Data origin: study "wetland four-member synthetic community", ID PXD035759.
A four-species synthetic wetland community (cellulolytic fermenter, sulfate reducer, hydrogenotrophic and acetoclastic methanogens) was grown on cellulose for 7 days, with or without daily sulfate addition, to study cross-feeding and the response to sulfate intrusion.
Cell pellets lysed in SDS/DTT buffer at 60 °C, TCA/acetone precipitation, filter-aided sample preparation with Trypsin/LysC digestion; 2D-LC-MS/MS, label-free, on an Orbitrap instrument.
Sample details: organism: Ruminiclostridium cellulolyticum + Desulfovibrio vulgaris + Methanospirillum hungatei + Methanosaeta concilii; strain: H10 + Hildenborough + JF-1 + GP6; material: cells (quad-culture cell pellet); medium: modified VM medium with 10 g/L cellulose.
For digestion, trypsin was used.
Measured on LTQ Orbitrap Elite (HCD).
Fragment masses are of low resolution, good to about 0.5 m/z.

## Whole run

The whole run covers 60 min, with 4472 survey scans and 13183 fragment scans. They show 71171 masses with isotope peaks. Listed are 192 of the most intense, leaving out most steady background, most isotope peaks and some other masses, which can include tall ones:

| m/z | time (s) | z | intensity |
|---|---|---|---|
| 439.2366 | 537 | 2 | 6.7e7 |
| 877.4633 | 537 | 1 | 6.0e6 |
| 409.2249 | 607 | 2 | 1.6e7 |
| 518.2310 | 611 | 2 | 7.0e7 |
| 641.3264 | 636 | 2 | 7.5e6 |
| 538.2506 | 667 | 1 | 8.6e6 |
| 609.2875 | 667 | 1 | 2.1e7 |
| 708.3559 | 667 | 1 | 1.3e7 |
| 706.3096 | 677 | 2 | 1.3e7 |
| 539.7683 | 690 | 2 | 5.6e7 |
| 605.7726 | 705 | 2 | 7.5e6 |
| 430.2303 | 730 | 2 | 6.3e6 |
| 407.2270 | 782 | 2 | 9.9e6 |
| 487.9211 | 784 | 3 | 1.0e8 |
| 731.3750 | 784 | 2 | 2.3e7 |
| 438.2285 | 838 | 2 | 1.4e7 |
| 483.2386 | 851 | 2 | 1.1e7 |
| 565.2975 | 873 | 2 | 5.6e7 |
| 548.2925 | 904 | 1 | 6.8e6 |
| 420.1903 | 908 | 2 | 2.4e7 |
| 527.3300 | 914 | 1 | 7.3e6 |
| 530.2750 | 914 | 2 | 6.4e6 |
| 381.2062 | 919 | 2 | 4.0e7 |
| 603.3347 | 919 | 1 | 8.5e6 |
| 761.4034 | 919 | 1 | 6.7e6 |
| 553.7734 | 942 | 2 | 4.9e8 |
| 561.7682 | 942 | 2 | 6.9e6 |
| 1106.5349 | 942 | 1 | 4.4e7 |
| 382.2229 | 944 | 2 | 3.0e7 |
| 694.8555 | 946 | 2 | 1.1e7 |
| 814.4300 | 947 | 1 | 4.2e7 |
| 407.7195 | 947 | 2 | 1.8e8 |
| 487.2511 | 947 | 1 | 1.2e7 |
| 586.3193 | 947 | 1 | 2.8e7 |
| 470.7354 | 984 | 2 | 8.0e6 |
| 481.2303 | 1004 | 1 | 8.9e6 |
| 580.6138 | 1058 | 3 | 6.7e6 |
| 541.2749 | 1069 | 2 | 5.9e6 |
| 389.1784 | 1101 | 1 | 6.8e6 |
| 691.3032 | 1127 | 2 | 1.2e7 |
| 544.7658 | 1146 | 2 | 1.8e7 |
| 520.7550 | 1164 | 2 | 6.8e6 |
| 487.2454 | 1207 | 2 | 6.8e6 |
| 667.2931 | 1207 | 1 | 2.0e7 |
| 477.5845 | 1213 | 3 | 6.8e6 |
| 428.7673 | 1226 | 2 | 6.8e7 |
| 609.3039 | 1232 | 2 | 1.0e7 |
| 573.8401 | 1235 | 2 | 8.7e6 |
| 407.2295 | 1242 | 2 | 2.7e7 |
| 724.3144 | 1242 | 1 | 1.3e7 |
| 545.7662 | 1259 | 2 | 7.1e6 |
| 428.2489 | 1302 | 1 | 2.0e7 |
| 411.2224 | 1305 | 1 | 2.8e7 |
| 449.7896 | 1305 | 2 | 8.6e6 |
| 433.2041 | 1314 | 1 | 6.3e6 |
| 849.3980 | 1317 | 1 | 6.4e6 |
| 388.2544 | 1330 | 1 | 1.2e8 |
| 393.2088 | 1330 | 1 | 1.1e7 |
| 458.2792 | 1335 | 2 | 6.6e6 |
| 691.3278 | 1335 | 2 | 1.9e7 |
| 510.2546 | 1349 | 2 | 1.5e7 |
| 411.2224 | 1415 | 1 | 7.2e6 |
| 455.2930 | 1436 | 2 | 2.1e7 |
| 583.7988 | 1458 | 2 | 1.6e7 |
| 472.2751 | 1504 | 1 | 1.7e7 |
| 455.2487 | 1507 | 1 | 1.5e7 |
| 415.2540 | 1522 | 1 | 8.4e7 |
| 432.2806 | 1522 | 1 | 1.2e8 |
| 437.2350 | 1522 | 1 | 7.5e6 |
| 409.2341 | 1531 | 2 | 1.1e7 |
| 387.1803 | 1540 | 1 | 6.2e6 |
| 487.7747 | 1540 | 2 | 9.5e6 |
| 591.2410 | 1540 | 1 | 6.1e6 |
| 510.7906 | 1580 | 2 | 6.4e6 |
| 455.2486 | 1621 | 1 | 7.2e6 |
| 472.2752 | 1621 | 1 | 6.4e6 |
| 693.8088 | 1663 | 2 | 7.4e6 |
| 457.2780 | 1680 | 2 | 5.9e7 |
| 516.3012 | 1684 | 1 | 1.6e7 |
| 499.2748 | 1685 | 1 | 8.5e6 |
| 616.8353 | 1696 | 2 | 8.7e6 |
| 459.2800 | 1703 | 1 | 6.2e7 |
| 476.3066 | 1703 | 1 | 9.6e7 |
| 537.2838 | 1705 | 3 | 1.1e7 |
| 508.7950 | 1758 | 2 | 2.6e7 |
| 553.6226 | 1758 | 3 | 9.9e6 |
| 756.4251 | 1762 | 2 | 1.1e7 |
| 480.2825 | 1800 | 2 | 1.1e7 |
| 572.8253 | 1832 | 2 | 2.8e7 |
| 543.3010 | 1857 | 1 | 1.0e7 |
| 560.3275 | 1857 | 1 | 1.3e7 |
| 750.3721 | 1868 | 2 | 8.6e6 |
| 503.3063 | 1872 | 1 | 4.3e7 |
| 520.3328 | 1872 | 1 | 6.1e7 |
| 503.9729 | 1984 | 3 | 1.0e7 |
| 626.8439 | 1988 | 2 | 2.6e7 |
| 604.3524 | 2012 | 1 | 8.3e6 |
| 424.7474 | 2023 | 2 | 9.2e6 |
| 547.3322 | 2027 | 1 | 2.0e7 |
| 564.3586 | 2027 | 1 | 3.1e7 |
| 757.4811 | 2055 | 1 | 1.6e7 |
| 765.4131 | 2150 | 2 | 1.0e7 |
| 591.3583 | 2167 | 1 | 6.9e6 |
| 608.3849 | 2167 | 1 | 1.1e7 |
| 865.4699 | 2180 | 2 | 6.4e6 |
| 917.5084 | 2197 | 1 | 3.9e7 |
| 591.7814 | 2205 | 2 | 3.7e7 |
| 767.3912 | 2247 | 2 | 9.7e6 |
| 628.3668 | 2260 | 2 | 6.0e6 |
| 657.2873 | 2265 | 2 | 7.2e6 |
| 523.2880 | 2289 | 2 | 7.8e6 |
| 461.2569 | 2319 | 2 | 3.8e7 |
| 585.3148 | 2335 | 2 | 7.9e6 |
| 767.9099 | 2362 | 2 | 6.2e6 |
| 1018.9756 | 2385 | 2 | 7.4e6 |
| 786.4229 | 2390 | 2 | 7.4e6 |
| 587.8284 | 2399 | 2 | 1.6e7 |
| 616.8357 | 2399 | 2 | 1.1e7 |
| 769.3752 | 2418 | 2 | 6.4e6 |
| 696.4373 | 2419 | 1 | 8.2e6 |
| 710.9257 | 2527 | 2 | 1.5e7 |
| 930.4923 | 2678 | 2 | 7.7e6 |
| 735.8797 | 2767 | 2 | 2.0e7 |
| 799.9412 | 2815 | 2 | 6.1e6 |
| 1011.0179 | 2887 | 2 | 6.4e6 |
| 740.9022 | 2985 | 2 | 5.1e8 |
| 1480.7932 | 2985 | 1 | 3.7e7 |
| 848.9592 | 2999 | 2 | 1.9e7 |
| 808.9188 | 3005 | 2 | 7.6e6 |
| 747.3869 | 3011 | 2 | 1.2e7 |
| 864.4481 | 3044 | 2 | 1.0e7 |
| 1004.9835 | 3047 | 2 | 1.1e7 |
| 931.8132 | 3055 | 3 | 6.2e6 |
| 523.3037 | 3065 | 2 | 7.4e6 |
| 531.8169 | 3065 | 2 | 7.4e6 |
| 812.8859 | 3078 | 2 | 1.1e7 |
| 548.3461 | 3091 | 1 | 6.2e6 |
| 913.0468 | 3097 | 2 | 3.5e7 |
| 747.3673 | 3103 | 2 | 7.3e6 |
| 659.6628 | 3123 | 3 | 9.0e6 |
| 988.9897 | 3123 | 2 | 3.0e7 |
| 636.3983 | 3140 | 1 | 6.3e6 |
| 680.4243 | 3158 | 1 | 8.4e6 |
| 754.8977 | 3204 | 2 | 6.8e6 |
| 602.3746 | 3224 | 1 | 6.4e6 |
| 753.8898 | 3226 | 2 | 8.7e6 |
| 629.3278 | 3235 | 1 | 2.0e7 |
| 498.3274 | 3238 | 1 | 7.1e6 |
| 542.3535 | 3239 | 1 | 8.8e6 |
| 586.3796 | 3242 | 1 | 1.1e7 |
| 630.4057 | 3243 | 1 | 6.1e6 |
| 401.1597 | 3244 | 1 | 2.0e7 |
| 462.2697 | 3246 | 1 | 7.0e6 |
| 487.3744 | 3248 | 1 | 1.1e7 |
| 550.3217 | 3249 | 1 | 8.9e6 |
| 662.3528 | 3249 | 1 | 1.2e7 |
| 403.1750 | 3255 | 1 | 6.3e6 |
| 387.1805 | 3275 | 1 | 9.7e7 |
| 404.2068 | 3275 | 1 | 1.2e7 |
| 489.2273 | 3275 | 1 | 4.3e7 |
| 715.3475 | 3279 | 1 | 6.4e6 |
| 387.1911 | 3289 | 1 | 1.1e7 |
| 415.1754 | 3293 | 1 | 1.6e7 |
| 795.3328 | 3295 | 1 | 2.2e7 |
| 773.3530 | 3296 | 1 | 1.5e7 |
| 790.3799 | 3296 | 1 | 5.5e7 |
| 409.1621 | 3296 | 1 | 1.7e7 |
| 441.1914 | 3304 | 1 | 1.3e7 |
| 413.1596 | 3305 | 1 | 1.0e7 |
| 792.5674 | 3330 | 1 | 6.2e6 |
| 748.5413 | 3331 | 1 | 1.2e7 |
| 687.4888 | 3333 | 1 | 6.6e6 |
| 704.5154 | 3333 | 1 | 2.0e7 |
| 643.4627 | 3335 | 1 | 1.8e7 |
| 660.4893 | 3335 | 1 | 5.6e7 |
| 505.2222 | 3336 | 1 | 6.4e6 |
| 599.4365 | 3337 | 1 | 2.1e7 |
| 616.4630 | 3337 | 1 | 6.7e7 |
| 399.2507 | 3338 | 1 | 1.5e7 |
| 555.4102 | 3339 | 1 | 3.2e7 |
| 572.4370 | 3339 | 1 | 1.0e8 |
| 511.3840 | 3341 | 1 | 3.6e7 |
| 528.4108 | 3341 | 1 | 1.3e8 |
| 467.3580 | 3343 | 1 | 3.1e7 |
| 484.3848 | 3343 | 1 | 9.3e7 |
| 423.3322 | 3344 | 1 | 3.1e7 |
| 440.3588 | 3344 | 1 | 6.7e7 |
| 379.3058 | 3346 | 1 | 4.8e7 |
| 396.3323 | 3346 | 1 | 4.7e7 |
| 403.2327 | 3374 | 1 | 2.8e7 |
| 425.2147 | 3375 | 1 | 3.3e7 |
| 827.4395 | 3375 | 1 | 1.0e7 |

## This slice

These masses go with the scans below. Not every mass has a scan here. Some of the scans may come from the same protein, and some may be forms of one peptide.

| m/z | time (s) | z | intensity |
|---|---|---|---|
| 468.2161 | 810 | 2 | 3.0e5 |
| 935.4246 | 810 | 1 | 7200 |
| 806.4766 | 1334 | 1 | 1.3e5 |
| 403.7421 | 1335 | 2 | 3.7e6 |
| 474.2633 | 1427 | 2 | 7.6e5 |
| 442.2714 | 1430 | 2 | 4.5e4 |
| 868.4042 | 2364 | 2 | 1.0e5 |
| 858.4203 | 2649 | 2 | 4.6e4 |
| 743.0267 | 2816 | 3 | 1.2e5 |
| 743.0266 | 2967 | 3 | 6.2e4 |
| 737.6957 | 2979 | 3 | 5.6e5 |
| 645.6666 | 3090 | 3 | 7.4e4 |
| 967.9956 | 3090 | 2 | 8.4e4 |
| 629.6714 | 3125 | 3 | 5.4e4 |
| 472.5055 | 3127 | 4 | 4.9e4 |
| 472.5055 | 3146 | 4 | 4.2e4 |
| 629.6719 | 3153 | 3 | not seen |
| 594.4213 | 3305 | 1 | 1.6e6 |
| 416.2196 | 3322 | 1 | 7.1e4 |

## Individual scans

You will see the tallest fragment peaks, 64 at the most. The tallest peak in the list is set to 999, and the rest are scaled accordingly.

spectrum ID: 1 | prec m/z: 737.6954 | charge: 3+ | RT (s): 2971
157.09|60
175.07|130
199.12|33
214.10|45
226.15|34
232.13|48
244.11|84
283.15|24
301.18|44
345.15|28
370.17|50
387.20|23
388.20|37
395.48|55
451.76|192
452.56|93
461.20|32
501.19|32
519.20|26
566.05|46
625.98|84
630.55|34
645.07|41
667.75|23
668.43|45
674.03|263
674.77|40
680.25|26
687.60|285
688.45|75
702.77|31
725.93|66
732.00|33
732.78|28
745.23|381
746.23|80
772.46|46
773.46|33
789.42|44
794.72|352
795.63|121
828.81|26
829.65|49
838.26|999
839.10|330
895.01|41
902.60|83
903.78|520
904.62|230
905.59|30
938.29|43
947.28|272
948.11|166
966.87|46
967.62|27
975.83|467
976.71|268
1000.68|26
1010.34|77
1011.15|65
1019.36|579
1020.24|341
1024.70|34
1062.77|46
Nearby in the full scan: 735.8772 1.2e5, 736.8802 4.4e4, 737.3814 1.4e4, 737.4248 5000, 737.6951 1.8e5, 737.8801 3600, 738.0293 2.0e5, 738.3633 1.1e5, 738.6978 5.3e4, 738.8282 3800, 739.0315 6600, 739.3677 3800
Putative peptide: SSSGSMSVDNELDIPTFLRR (prob. 0.99)
Fragment ions: 175.07 (y1 or b2), 244.11 (b3-H2O), 301.18 (b4-H2O), 388.20 (b5-H2O), 451.76 (y7++), 519.20 (b6-H2O), 625.98 (y16-H2O+++ or y16-NH3+++), 630.55 (y10++), 687.60 (y11++), 745.23 (y12++), 772.46 (y6-NH3), 789.42 (y6), 794.72 (y13++), 838.26 (b9 or y14++), 902.60 (y7), 903.78 (y15++), 947.28 (y16++), 975.83 (y17++), 1019.36 (y18++ or b19++), 1062.77 (y19++)

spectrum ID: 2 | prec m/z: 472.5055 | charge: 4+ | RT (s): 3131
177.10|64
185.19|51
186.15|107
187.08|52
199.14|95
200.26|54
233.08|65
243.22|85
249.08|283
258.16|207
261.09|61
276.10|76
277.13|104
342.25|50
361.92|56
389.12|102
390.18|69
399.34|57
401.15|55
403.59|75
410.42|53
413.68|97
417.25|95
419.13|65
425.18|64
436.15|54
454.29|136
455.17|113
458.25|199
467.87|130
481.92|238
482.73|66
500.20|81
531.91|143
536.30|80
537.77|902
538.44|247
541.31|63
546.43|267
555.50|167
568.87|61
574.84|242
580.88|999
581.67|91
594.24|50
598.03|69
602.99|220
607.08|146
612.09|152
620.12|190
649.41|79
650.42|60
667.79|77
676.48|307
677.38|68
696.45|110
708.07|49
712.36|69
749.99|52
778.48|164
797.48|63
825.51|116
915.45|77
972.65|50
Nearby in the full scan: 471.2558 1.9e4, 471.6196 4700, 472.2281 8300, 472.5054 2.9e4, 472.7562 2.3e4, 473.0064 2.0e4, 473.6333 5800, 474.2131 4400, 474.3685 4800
Putative peptide: FEIREPSLHEIFIEK (prob. 0.99)
Fragment ions: 249.08 (a2), 258.16 (y2-H2O), 276.10 (y2), 277.13 (b2), 389.12 (y3), 413.68 (b10+++), 458.25 (y7++), 536.30 (y4), 537.77 (y13+++), 546.43 (b4 or b9-H2O++), 555.50 (b9++), 580.88 (y14+++), 607.08 (y10++), 620.12 (b10++), 649.41 (y5), 676.48 (b11++), 778.48 (y6), 915.45 (y7), 972.65 (b8)

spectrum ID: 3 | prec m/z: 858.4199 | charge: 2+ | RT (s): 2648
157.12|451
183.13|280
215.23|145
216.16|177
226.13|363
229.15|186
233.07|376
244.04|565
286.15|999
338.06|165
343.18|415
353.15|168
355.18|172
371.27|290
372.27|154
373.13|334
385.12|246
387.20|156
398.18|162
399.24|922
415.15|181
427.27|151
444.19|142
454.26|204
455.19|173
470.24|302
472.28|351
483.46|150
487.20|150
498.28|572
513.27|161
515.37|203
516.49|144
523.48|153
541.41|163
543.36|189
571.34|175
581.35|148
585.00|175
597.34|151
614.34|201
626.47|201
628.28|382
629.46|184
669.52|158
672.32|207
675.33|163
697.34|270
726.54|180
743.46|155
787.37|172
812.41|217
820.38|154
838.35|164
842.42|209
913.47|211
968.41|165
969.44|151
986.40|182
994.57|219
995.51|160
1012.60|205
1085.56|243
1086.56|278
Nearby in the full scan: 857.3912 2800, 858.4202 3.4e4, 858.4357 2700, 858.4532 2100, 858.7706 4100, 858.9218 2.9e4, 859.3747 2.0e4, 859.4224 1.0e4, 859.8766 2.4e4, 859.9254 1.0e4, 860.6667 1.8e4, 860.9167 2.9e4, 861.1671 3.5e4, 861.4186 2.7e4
Putative peptide: GVEIVQADTVVENEVD (prob. 0.99)
Fragment ions: 157.12 (b2), 233.07 (y2), 286.15 (b3), 371.27 (a4), 399.24 (b4), 498.28 (b5), 626.47 (b6), 697.34 (b7), 812.41 (b8), 913.47 (b9), 994.57 (b10-H2O), 1012.60 (b10)

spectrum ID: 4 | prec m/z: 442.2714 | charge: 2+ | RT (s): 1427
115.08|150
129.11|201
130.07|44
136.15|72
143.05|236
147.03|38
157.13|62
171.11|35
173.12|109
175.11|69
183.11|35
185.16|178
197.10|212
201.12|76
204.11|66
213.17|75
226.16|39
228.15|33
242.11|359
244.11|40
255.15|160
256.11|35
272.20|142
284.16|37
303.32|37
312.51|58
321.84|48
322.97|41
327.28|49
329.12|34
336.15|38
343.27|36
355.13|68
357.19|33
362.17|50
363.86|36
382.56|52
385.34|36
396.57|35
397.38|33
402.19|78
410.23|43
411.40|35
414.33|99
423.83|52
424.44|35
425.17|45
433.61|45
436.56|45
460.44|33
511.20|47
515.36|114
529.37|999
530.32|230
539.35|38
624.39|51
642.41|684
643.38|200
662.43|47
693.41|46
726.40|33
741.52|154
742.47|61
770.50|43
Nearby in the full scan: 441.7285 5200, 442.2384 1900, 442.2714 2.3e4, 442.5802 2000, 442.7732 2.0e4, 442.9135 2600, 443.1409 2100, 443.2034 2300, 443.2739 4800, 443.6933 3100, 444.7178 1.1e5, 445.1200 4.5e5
Putative peptide: AAVLSGIPR (prob. 0.99)
Fragment ions: 115.08 (a2), 143.05 (b2), 157.13 (y1-H2O), 175.11 (y1), 242.11 (b3), 255.15 (y2-NH3), 272.20 (y2), 327.28 (a4), 385.34 (y3), 529.37 (y5), 530.32 (y5 isotope), 624.39 (y6-H2O), 642.41 (y6), 643.38 (y6 isotope), 741.52 (y7), 742.47 (y7 isotope)

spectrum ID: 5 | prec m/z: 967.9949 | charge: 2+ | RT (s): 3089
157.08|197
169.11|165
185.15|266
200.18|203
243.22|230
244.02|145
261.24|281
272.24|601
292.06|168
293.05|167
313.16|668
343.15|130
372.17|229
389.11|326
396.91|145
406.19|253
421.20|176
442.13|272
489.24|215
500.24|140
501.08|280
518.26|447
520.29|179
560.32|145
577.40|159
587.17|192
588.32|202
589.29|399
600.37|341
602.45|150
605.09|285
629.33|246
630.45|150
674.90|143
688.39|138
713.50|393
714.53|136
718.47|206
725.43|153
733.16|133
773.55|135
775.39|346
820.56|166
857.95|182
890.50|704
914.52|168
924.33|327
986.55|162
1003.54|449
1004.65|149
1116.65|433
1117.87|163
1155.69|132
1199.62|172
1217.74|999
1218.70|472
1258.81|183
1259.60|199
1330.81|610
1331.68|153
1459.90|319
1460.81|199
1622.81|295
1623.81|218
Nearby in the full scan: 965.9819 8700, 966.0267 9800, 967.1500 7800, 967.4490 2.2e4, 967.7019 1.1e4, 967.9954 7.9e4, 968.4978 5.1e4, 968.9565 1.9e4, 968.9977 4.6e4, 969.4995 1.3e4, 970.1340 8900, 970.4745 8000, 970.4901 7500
Putative peptide: LAQYEITLLDWAEQNK (prob. 0.99)
Fragment ions: 157.08 (a2), 185.15 (b2), 243.22 (y2-H2O), 261.24 (y2), 313.16 (b3), 372.17 (y3-NH3), 389.11 (y3), 500.24 (y4-H2O), 518.26 (y4), 577.40 (a5), 587.17 (b5-H2O), 588.32 (b5-NH3), 589.29 (y5), 605.09 (b5), 718.47 (b6), 775.39 (y6), 890.50 (y7), 914.52 (b8-H2O), 986.55 (y8-NH3), 1003.54 (y8), 1004.65 (y8 isotope), 1116.65 (y9), 1199.62 (y10-H2O), 1217.74 (y10), 1218.70 (y10 isotope), 1330.81 (y11), 1331.68 (y11 isotope), 1459.90 (y12), 1460.81 (y12 isotope), 1622.81 (y13), 1623.81 (y13 isotope)

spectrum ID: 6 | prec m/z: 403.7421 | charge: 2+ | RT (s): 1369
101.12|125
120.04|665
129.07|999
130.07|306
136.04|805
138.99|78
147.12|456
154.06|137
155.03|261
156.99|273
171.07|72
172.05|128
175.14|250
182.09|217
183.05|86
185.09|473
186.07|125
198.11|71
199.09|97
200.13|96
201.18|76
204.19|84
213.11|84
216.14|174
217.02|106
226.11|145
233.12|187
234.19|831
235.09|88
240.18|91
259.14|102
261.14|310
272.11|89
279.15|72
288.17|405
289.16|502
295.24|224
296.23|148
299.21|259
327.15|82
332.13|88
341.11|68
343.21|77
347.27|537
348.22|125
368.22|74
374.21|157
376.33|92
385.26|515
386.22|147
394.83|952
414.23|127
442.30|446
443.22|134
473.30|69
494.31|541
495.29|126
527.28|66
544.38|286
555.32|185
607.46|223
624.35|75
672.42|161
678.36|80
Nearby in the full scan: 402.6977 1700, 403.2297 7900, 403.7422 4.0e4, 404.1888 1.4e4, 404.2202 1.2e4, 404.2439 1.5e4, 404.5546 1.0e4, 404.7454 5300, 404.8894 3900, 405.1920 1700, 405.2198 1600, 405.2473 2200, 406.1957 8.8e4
Putative peptide: QALFLSK (prob. 0.99)
Fragment ions: 101.12 (a1), 120.04 (imm(F)), 129.07 (y1-H2O), 147.12 (y1), 172.05 (a2), 182.09 (b2-H2O), 200.13 (b2), 216.14 (y2-H2O), 234.19 (y2), 295.24 (b3-H2O), 347.27 (y3), 394.83 (prec-H2O++), 442.30 (b4-H2O), 494.31 (y4), 495.29 (y4 isotope), 555.32 (b5-H2O), 607.46 (y5), 678.36 (y6)

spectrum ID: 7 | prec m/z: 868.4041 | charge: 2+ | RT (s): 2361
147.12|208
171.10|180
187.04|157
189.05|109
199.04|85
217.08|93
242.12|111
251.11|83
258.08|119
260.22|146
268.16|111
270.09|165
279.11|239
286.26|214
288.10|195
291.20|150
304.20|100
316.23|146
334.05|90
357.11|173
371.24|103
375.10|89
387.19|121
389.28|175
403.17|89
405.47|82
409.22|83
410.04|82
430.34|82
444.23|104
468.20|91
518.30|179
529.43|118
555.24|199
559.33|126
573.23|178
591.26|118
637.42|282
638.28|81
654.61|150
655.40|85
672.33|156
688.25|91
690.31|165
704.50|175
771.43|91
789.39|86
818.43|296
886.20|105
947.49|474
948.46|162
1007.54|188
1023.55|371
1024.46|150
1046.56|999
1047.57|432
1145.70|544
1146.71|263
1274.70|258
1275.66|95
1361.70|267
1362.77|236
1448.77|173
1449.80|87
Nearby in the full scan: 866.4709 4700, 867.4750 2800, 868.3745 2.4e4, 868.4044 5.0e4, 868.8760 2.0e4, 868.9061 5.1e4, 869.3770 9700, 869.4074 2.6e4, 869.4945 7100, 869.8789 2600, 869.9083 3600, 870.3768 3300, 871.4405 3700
Putative peptide: ADTSSEVVENWEEIK (prob. 0.99)
Fragment ions: 147.12 (y1), 187.04 (b2), 260.22 (y2), 270.09 (b3-H2O), 288.10 (b3), 357.11 (b4-H2O), 371.24 (y3-H2O), 375.10 (b4), 389.28 (y3), 444.23 (b5-H2O), 518.30 (y4), 573.23 (b6-H2O), 591.26 (b6), 672.33 (b7-H2O), 690.31 (b7), 704.50 (y5), 771.43 (b8-H2O), 789.39 (b8), 818.43 (y6), 947.49 (y7), 948.46 (y7 isotope), 1046.56 (y8), 1047.57 (y8 isotope), 1145.70 (y9), 1146.71 (y9 isotope), 1274.70 (y10), 1275.66 (y10 isotope), 1361.70 (y11), 1362.77 (y11 isotope), 1448.77 (y12), 1449.80 (y12 isotope)

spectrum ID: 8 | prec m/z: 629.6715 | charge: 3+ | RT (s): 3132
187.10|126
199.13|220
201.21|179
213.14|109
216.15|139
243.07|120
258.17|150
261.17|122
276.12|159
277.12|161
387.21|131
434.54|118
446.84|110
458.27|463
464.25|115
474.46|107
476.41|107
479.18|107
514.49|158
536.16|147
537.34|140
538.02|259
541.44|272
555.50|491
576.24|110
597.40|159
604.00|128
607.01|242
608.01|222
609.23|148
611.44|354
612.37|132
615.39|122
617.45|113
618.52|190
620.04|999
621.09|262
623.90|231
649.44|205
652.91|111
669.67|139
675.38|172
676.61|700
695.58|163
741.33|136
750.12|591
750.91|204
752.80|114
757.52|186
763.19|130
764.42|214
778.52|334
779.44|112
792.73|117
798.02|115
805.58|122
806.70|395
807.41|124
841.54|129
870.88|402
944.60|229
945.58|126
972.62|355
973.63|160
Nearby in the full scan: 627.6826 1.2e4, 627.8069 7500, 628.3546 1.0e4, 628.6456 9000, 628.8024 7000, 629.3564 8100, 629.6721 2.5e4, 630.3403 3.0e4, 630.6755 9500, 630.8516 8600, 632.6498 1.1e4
The same neutral mass as scan 2, at another charge and at about the same time. Shared peaks include scan 2's b9++, b10++, b11++, y2, y5, y6, y7++ and y10++.
Putative peptide: FEIREPSLHEIFIEK (prob. 0.99)
Fragment ions: 258.17 (y2-H2O), 276.12 (y2), 277.12 (b2), 458.27 (y7++), 555.50 (b9++), 607.01 (y10++), 620.04 (b10++), 623.90 (prec-H2O+++), 649.44 (y5), 675.38 (b5), 676.61 (b11++), 750.12 (b12++), 778.52 (y6), 779.44 (y6 isotope), 806.70 (b13++), 870.88 (y14++ or b14++), 972.62 (b8), 973.63 (b8 isotope)

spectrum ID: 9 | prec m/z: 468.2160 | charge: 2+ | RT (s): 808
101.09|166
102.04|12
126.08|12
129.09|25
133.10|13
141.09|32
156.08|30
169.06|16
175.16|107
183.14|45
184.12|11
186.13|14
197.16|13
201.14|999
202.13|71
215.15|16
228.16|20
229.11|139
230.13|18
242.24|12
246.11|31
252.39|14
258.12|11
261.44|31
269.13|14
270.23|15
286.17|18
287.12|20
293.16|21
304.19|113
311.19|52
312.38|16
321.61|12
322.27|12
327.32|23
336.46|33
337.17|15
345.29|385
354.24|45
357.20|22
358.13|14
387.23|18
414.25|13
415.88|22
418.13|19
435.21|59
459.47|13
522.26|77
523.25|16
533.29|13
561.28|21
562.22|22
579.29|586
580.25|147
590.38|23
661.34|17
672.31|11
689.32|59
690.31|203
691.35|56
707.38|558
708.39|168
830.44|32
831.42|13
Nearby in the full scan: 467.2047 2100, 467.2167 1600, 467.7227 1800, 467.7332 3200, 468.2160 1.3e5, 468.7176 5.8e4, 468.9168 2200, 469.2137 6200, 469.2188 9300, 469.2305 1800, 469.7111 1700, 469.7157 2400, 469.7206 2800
Putative peptide: DIQGSMER (prob. 0.99)
Fragment ions: 175.16 (y1), 201.14 (a2), 229.11 (b2), 287.12 (y2-NH3), 304.19 (y2), 345.29 (y6-H2O++), 354.24 (y6++), 357.20 (b3), 435.21 (y3), 522.26 (y4), 523.25 (y4 isotope), 561.28 (y5-H2O), 562.22 (y5-NH3), 579.29 (y5), 580.25 (y5 isotope), 689.32 (y6-H2O), 690.31 (y6-NH3), 691.35 (y6-NH3 isotope), 707.38 (y6), 708.39 (y6 isotope)

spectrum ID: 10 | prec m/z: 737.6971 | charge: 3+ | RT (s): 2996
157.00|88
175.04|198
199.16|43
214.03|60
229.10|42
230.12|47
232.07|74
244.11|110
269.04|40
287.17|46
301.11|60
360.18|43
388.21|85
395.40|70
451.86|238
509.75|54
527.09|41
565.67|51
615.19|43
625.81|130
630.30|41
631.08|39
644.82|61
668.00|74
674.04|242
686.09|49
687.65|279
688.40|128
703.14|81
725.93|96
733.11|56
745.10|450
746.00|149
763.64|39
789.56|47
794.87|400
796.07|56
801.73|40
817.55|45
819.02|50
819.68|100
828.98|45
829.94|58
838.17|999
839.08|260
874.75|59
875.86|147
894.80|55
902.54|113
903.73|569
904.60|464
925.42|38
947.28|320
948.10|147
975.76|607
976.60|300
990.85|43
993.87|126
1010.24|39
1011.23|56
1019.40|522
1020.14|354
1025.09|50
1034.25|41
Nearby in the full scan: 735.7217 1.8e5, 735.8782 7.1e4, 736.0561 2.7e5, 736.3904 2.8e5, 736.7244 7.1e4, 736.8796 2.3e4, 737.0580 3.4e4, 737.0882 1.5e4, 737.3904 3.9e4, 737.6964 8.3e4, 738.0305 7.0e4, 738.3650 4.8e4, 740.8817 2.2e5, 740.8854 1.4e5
The same precursor as scan 1 and at about the same time. The peaks in common include that scan's y7++, y10++, y11++, y12++, y13++, y15++, y16++ and y17++.
Putative peptide: SSSGSMSVDNELDIPTFLRR (prob. 0.99)
Fragment ions: 157.00 (b2-H2O or y1-H2O), 175.04 (y1 or b2), 244.11 (b3-H2O), 301.11 (b4-H2O), 388.21 (b5-H2O), 451.86 (y7++), 625.81 (y16-H2O+++), 630.30 (y10++), 687.65 (y11++), 745.10 (y12++), 789.56 (y6), 794.87 (y13++), 838.17 (y14++ or b9), 875.86 (b17-H2O++ or b17-NH3++), 902.54 (y7), 903.73 (y15++), 947.28 (y16++), 975.76 (y17++), 1019.40 (y18++ or b19++)

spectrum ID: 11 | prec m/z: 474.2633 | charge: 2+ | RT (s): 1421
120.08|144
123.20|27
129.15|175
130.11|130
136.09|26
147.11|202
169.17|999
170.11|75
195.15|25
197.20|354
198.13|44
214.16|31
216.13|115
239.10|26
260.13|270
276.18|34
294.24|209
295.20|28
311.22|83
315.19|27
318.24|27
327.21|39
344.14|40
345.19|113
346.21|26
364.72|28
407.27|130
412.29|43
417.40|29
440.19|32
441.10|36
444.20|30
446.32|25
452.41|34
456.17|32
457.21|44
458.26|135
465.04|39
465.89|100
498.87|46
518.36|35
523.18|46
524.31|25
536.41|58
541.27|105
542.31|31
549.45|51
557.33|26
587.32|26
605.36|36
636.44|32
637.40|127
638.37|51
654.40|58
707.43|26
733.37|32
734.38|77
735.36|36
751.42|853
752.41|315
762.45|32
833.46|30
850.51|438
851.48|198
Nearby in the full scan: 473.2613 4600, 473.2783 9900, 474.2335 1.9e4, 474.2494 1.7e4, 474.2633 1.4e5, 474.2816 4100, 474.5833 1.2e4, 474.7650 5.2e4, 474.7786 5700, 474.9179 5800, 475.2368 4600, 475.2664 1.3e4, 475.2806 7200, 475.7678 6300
Putative peptide: PVNTELFK (prob. 0.99)
Fragment ions: 120.08 (imm(F)), 129.15 (y1-H2O), 147.11 (y1), 169.17 (a2), 197.20 (b2), 276.18 (y2-H2O), 294.24 (y2), 311.22 (b3), 407.27 (y3), 412.29 (b4), 518.36 (y4-H2O), 536.41 (y4), 541.27 (b5), 542.31 (b5 isotope), 636.44 (b6-H2O), 637.40 (y5), 638.37 (y5 isotope), 654.40 (b6), 733.37 (y6-H2O), 734.38 (y6-NH3), 735.36 (y6-NH3 isotope), 751.42 (y6), 752.41 (y6 isotope), 833.46 (y7-NH3), 850.51 (y7), 851.48 (y7 isotope)

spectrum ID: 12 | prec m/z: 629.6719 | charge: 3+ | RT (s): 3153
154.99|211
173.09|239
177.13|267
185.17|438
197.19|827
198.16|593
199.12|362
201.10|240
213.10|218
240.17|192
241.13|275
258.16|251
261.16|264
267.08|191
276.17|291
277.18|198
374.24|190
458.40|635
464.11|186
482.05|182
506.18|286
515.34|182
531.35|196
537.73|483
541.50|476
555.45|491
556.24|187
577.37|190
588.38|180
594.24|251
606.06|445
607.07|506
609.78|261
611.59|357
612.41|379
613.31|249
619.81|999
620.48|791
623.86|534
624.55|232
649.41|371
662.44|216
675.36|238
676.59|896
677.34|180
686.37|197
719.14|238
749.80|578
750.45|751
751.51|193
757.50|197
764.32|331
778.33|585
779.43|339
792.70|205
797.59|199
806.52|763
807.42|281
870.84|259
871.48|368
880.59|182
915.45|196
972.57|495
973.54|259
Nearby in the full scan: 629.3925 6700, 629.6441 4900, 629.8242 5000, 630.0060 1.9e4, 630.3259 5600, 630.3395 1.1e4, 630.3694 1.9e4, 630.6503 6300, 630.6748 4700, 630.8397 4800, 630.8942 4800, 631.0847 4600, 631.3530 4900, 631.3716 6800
Same neutral mass as scan 2, in a different charge state and at about the same time. The peaks in common include scan 2's b11++, y2, y5, y6, y7, y7++, y10++ and y13+++.
Putative peptide: FEIREPSLHEIFIEK (prob. 0.99)
Fragment ions: 258.16 (y2-H2O), 276.17 (y2), 458.40 (y7++), 537.73 (y13+++), 555.45 (b9++), 607.07 (y10++), 619.81 (b10++), 623.86 (prec-H2O+++), 649.41 (y5), 675.36 (b5), 676.59 (b11++), 749.80 (y12++ or b12++), 778.33 (y6), 779.43 (y6 isotope), 870.84 (y14++ or b14++), 915.45 (y7), 972.57 (b8), 973.54 (b8 isotope)

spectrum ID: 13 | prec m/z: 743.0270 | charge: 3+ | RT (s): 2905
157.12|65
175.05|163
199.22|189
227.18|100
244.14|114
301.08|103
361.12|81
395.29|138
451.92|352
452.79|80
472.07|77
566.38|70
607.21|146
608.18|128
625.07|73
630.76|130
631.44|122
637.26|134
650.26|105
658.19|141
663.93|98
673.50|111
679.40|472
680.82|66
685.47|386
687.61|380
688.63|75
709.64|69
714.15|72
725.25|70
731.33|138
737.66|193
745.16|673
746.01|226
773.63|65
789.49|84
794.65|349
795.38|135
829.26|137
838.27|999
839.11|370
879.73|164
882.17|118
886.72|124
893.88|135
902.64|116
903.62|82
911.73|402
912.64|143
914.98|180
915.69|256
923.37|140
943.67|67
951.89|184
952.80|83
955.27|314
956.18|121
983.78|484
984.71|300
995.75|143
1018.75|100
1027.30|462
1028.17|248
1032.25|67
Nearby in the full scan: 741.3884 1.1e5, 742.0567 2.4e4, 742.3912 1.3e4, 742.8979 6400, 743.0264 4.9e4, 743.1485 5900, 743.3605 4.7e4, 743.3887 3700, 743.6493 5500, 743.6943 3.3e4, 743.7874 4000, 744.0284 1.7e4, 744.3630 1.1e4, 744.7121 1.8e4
Relative to scan 10, this peptide measures about 15.99 Da heavier. The peaks in common include that scan's y6, y7, y7++, y10++, y11++, y12++ and y13++. Moved by the same mass, divided by the ion's charge: scan 10's y15++ to 911.73, y16++ to 955.27, y17++ to 983.78.
Putative peptide: SSSGSM[Oxidation]SVDNELDIPTFLRR (prob. 0.99)
Fragment ions: 175.05 (y1 or b2), 244.14 (b3-H2O), 301.08 (b4-H2O), 395.29 (y6++), 451.92 (y7++), 630.76 (y10++), 637.26 (y16+++), 687.61 (y11++), 714.15 (y19+++), 745.16 (y12++), 789.49 (y6), 794.65 (y13++), 838.27 (y14++), 902.64 (y7), 903.62 (y7 isotope), 911.73 (y15++), 955.27 (y16++), 983.78 (y17++), 1027.30 (y18++ or b19++)

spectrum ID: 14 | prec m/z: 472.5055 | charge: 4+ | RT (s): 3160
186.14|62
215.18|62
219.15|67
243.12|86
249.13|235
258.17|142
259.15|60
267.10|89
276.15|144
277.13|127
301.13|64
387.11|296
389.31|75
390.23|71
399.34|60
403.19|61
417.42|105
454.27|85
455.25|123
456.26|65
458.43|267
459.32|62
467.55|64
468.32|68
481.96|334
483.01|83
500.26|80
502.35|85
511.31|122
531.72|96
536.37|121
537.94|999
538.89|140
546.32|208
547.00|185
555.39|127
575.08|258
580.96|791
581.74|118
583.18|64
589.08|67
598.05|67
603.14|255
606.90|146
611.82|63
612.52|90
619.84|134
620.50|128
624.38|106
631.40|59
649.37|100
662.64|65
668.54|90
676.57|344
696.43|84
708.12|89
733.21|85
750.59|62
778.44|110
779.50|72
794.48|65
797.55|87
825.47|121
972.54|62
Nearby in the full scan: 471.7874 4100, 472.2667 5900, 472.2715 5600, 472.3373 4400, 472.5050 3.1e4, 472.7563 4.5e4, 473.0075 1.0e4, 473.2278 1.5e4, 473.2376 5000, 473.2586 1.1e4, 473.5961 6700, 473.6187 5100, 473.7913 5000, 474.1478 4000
Same precursor as scan 2 and at about the same time. Recurring here: that scan's b11++, y2, y3, y4, y5, y6, y7++ and y10++.
Putative peptide: FEIREPSLHEIFIEK (prob. 0.99)
Fragment ions: 249.13 (a2), 258.17 (y2-H2O), 276.15 (y2), 389.31 (y3), 458.43 (y7++), 500.26 (y12+++ or b12+++), 536.37 (y4), 537.94 (y13+++ or b13+++), 546.32 (b4), 555.39 (b9++), 580.96 (y14+++ or b14+++), 606.90 (y10++), 619.84 (b10++), 631.40 (y5-H2O), 649.37 (y5), 676.57 (b11++), 778.44 (y6), 779.50 (y6 isotope), 972.54 (b8)

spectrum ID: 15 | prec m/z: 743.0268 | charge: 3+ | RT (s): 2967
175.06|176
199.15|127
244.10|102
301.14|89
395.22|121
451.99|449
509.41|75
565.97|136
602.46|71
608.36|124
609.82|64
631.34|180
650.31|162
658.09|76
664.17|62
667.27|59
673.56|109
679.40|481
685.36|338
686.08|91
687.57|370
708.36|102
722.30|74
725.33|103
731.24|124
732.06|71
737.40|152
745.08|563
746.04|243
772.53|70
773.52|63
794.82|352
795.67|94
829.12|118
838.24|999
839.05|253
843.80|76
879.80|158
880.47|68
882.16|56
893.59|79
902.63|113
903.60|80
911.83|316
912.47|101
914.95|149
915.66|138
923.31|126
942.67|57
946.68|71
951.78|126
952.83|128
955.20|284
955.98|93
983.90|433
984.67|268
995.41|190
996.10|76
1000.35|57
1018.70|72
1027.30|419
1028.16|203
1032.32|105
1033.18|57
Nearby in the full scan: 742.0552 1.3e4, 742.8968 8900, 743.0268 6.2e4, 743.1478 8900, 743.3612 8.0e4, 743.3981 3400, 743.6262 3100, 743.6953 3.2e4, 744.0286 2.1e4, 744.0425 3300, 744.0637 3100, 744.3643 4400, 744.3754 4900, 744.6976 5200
The same precursor as scan 13. Recurring here: that scan's y7++, y11++, y12++, y13++, y14++, y15++, y16++ and y17++.
Putative peptide: SSSGSM[Oxidation]SVDNELDIPTFLRR (prob. 0.99)
Fragment ions: 175.06 (y1 or b2), 244.10 (b3-H2O), 301.14 (b4-H2O), 395.22 (y6++), 451.99 (y7++), 509.41 (y8++), 565.97 (y9++), 608.36 (y15+++), 685.36 (y18+++), 687.57 (y11++), 737.40 (prec-H2O+++), 745.08 (y12++), 772.53 (y6-NH3), 794.82 (y13++), 829.12 (y14-H2O++), 838.24 (y14++), 902.63 (y7), 903.60 (y7 isotope), 911.83 (y15++), 955.20 (y16++), 983.90 (y17++), 1027.30 (y18++ or b19++)

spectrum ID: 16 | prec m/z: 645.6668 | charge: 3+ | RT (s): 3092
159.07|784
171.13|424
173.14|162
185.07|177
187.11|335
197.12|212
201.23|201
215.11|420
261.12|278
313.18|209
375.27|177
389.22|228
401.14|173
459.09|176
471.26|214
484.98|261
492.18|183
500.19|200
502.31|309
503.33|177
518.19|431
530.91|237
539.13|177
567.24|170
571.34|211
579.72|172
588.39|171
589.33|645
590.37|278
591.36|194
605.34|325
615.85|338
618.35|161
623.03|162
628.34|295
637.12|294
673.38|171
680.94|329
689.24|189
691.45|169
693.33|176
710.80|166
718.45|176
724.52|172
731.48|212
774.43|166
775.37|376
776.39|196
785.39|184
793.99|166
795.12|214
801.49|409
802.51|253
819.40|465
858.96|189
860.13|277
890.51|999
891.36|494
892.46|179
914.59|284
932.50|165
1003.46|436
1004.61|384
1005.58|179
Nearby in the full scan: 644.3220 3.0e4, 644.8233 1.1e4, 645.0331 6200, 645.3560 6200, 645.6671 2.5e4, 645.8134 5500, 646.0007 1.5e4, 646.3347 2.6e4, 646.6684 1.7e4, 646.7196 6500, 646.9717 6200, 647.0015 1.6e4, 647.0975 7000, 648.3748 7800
Same neutral mass as scan 5, in a different charge state and at about the same time. Recurring here: that scan's b6, y2, y3, y4, y5, y6, y7 and y8.
Putative peptide: LAQYEITLLDWAEQNK (prob. 0.99)
Fragment ions: 159.07 (imm(W)), 185.07 (b2), 261.12 (y2), 313.18 (b3), 389.22 (y3), 502.31 (y8++), 518.19 (y4), 589.33 (y5), 590.37 (y5 isotope), 605.34 (b5), 718.45 (b6), 775.37 (y6), 776.39 (y6 isotope), 819.40 (b7), 890.51 (y7), 891.36 (y7 isotope), 932.50 (b8), 1003.46 (y8)

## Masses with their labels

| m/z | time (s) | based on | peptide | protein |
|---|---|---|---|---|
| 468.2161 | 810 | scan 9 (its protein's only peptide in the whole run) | DIQGSMER | TrkA-C domain protein (B8I1I9) (rests on one peptide) |
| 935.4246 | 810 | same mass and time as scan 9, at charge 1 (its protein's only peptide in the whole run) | DIQGSMER | TrkA-C domain protein (B8I1I9) (rests on one peptide) |
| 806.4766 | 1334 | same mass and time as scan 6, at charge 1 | QALFLSK | ftsZ |
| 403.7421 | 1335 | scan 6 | QALFLSK | ftsZ |
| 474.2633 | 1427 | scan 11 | PVNTELFK | ABC transporter related (B8I034) |
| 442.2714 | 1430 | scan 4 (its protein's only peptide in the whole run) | AAVLSGIPR | proC (rests on one peptide) |
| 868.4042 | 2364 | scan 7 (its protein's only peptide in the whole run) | ADTSSEVVENWEEIK | MazG family protein (B8I052) (rests on one peptide) |
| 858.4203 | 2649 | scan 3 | GVEIVQADTVVENEVD | L-fucose isomerase-like protein (B8I294) |
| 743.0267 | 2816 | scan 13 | SSSGSM[Oxidation]SVDNELDIPTFLRR | ftsZ |
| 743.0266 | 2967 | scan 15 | SSSGSM[Oxidation]SVDNELDIPTFLRR | ftsZ |
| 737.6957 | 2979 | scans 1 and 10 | SSSGSMSVDNELDIPTFLRR | ftsZ |
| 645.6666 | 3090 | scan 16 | LAQYEITLLDWAEQNK | L-fucose isomerase-like protein (B8I294) |
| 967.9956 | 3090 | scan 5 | LAQYEITLLDWAEQNK | L-fucose isomerase-like protein (B8I294) |
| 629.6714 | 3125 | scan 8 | FEIREPSLHEIFIEK | ABC transporter related (B8I034) |
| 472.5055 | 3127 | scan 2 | FEIREPSLHEIFIEK | ABC transporter related (B8I034) |
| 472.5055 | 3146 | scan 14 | FEIREPSLHEIFIEK | ABC transporter related (B8I034) |
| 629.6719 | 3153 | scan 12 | FEIREPSLHEIFIEK | ABC transporter related (B8I034) |
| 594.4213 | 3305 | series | probably a PEG-type polymer or detergent, in a series with steps of C2H4O | - |
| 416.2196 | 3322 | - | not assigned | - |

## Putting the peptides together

- Scans 1, 6, 10, 13 and 15: 2 peptides of Cell division protein FtsZ (ftsZ, B8I3X7). These scans cover residues 48-54 and 357-376 of its 380 residues.
- Scans 2, 8, 11, 12 and 14: 2 peptides of ABC transporter related (Ccel_1177, B8I034). These scans cover residues 162-169 and 279-293 of its 298 residues.
- Scans 3, 5 and 16: 2 peptides of L-fucose isomerase-like protein (Ccel_3469, B8I294). These scans cover residues 39-54 and 239-254 of its 493 residues.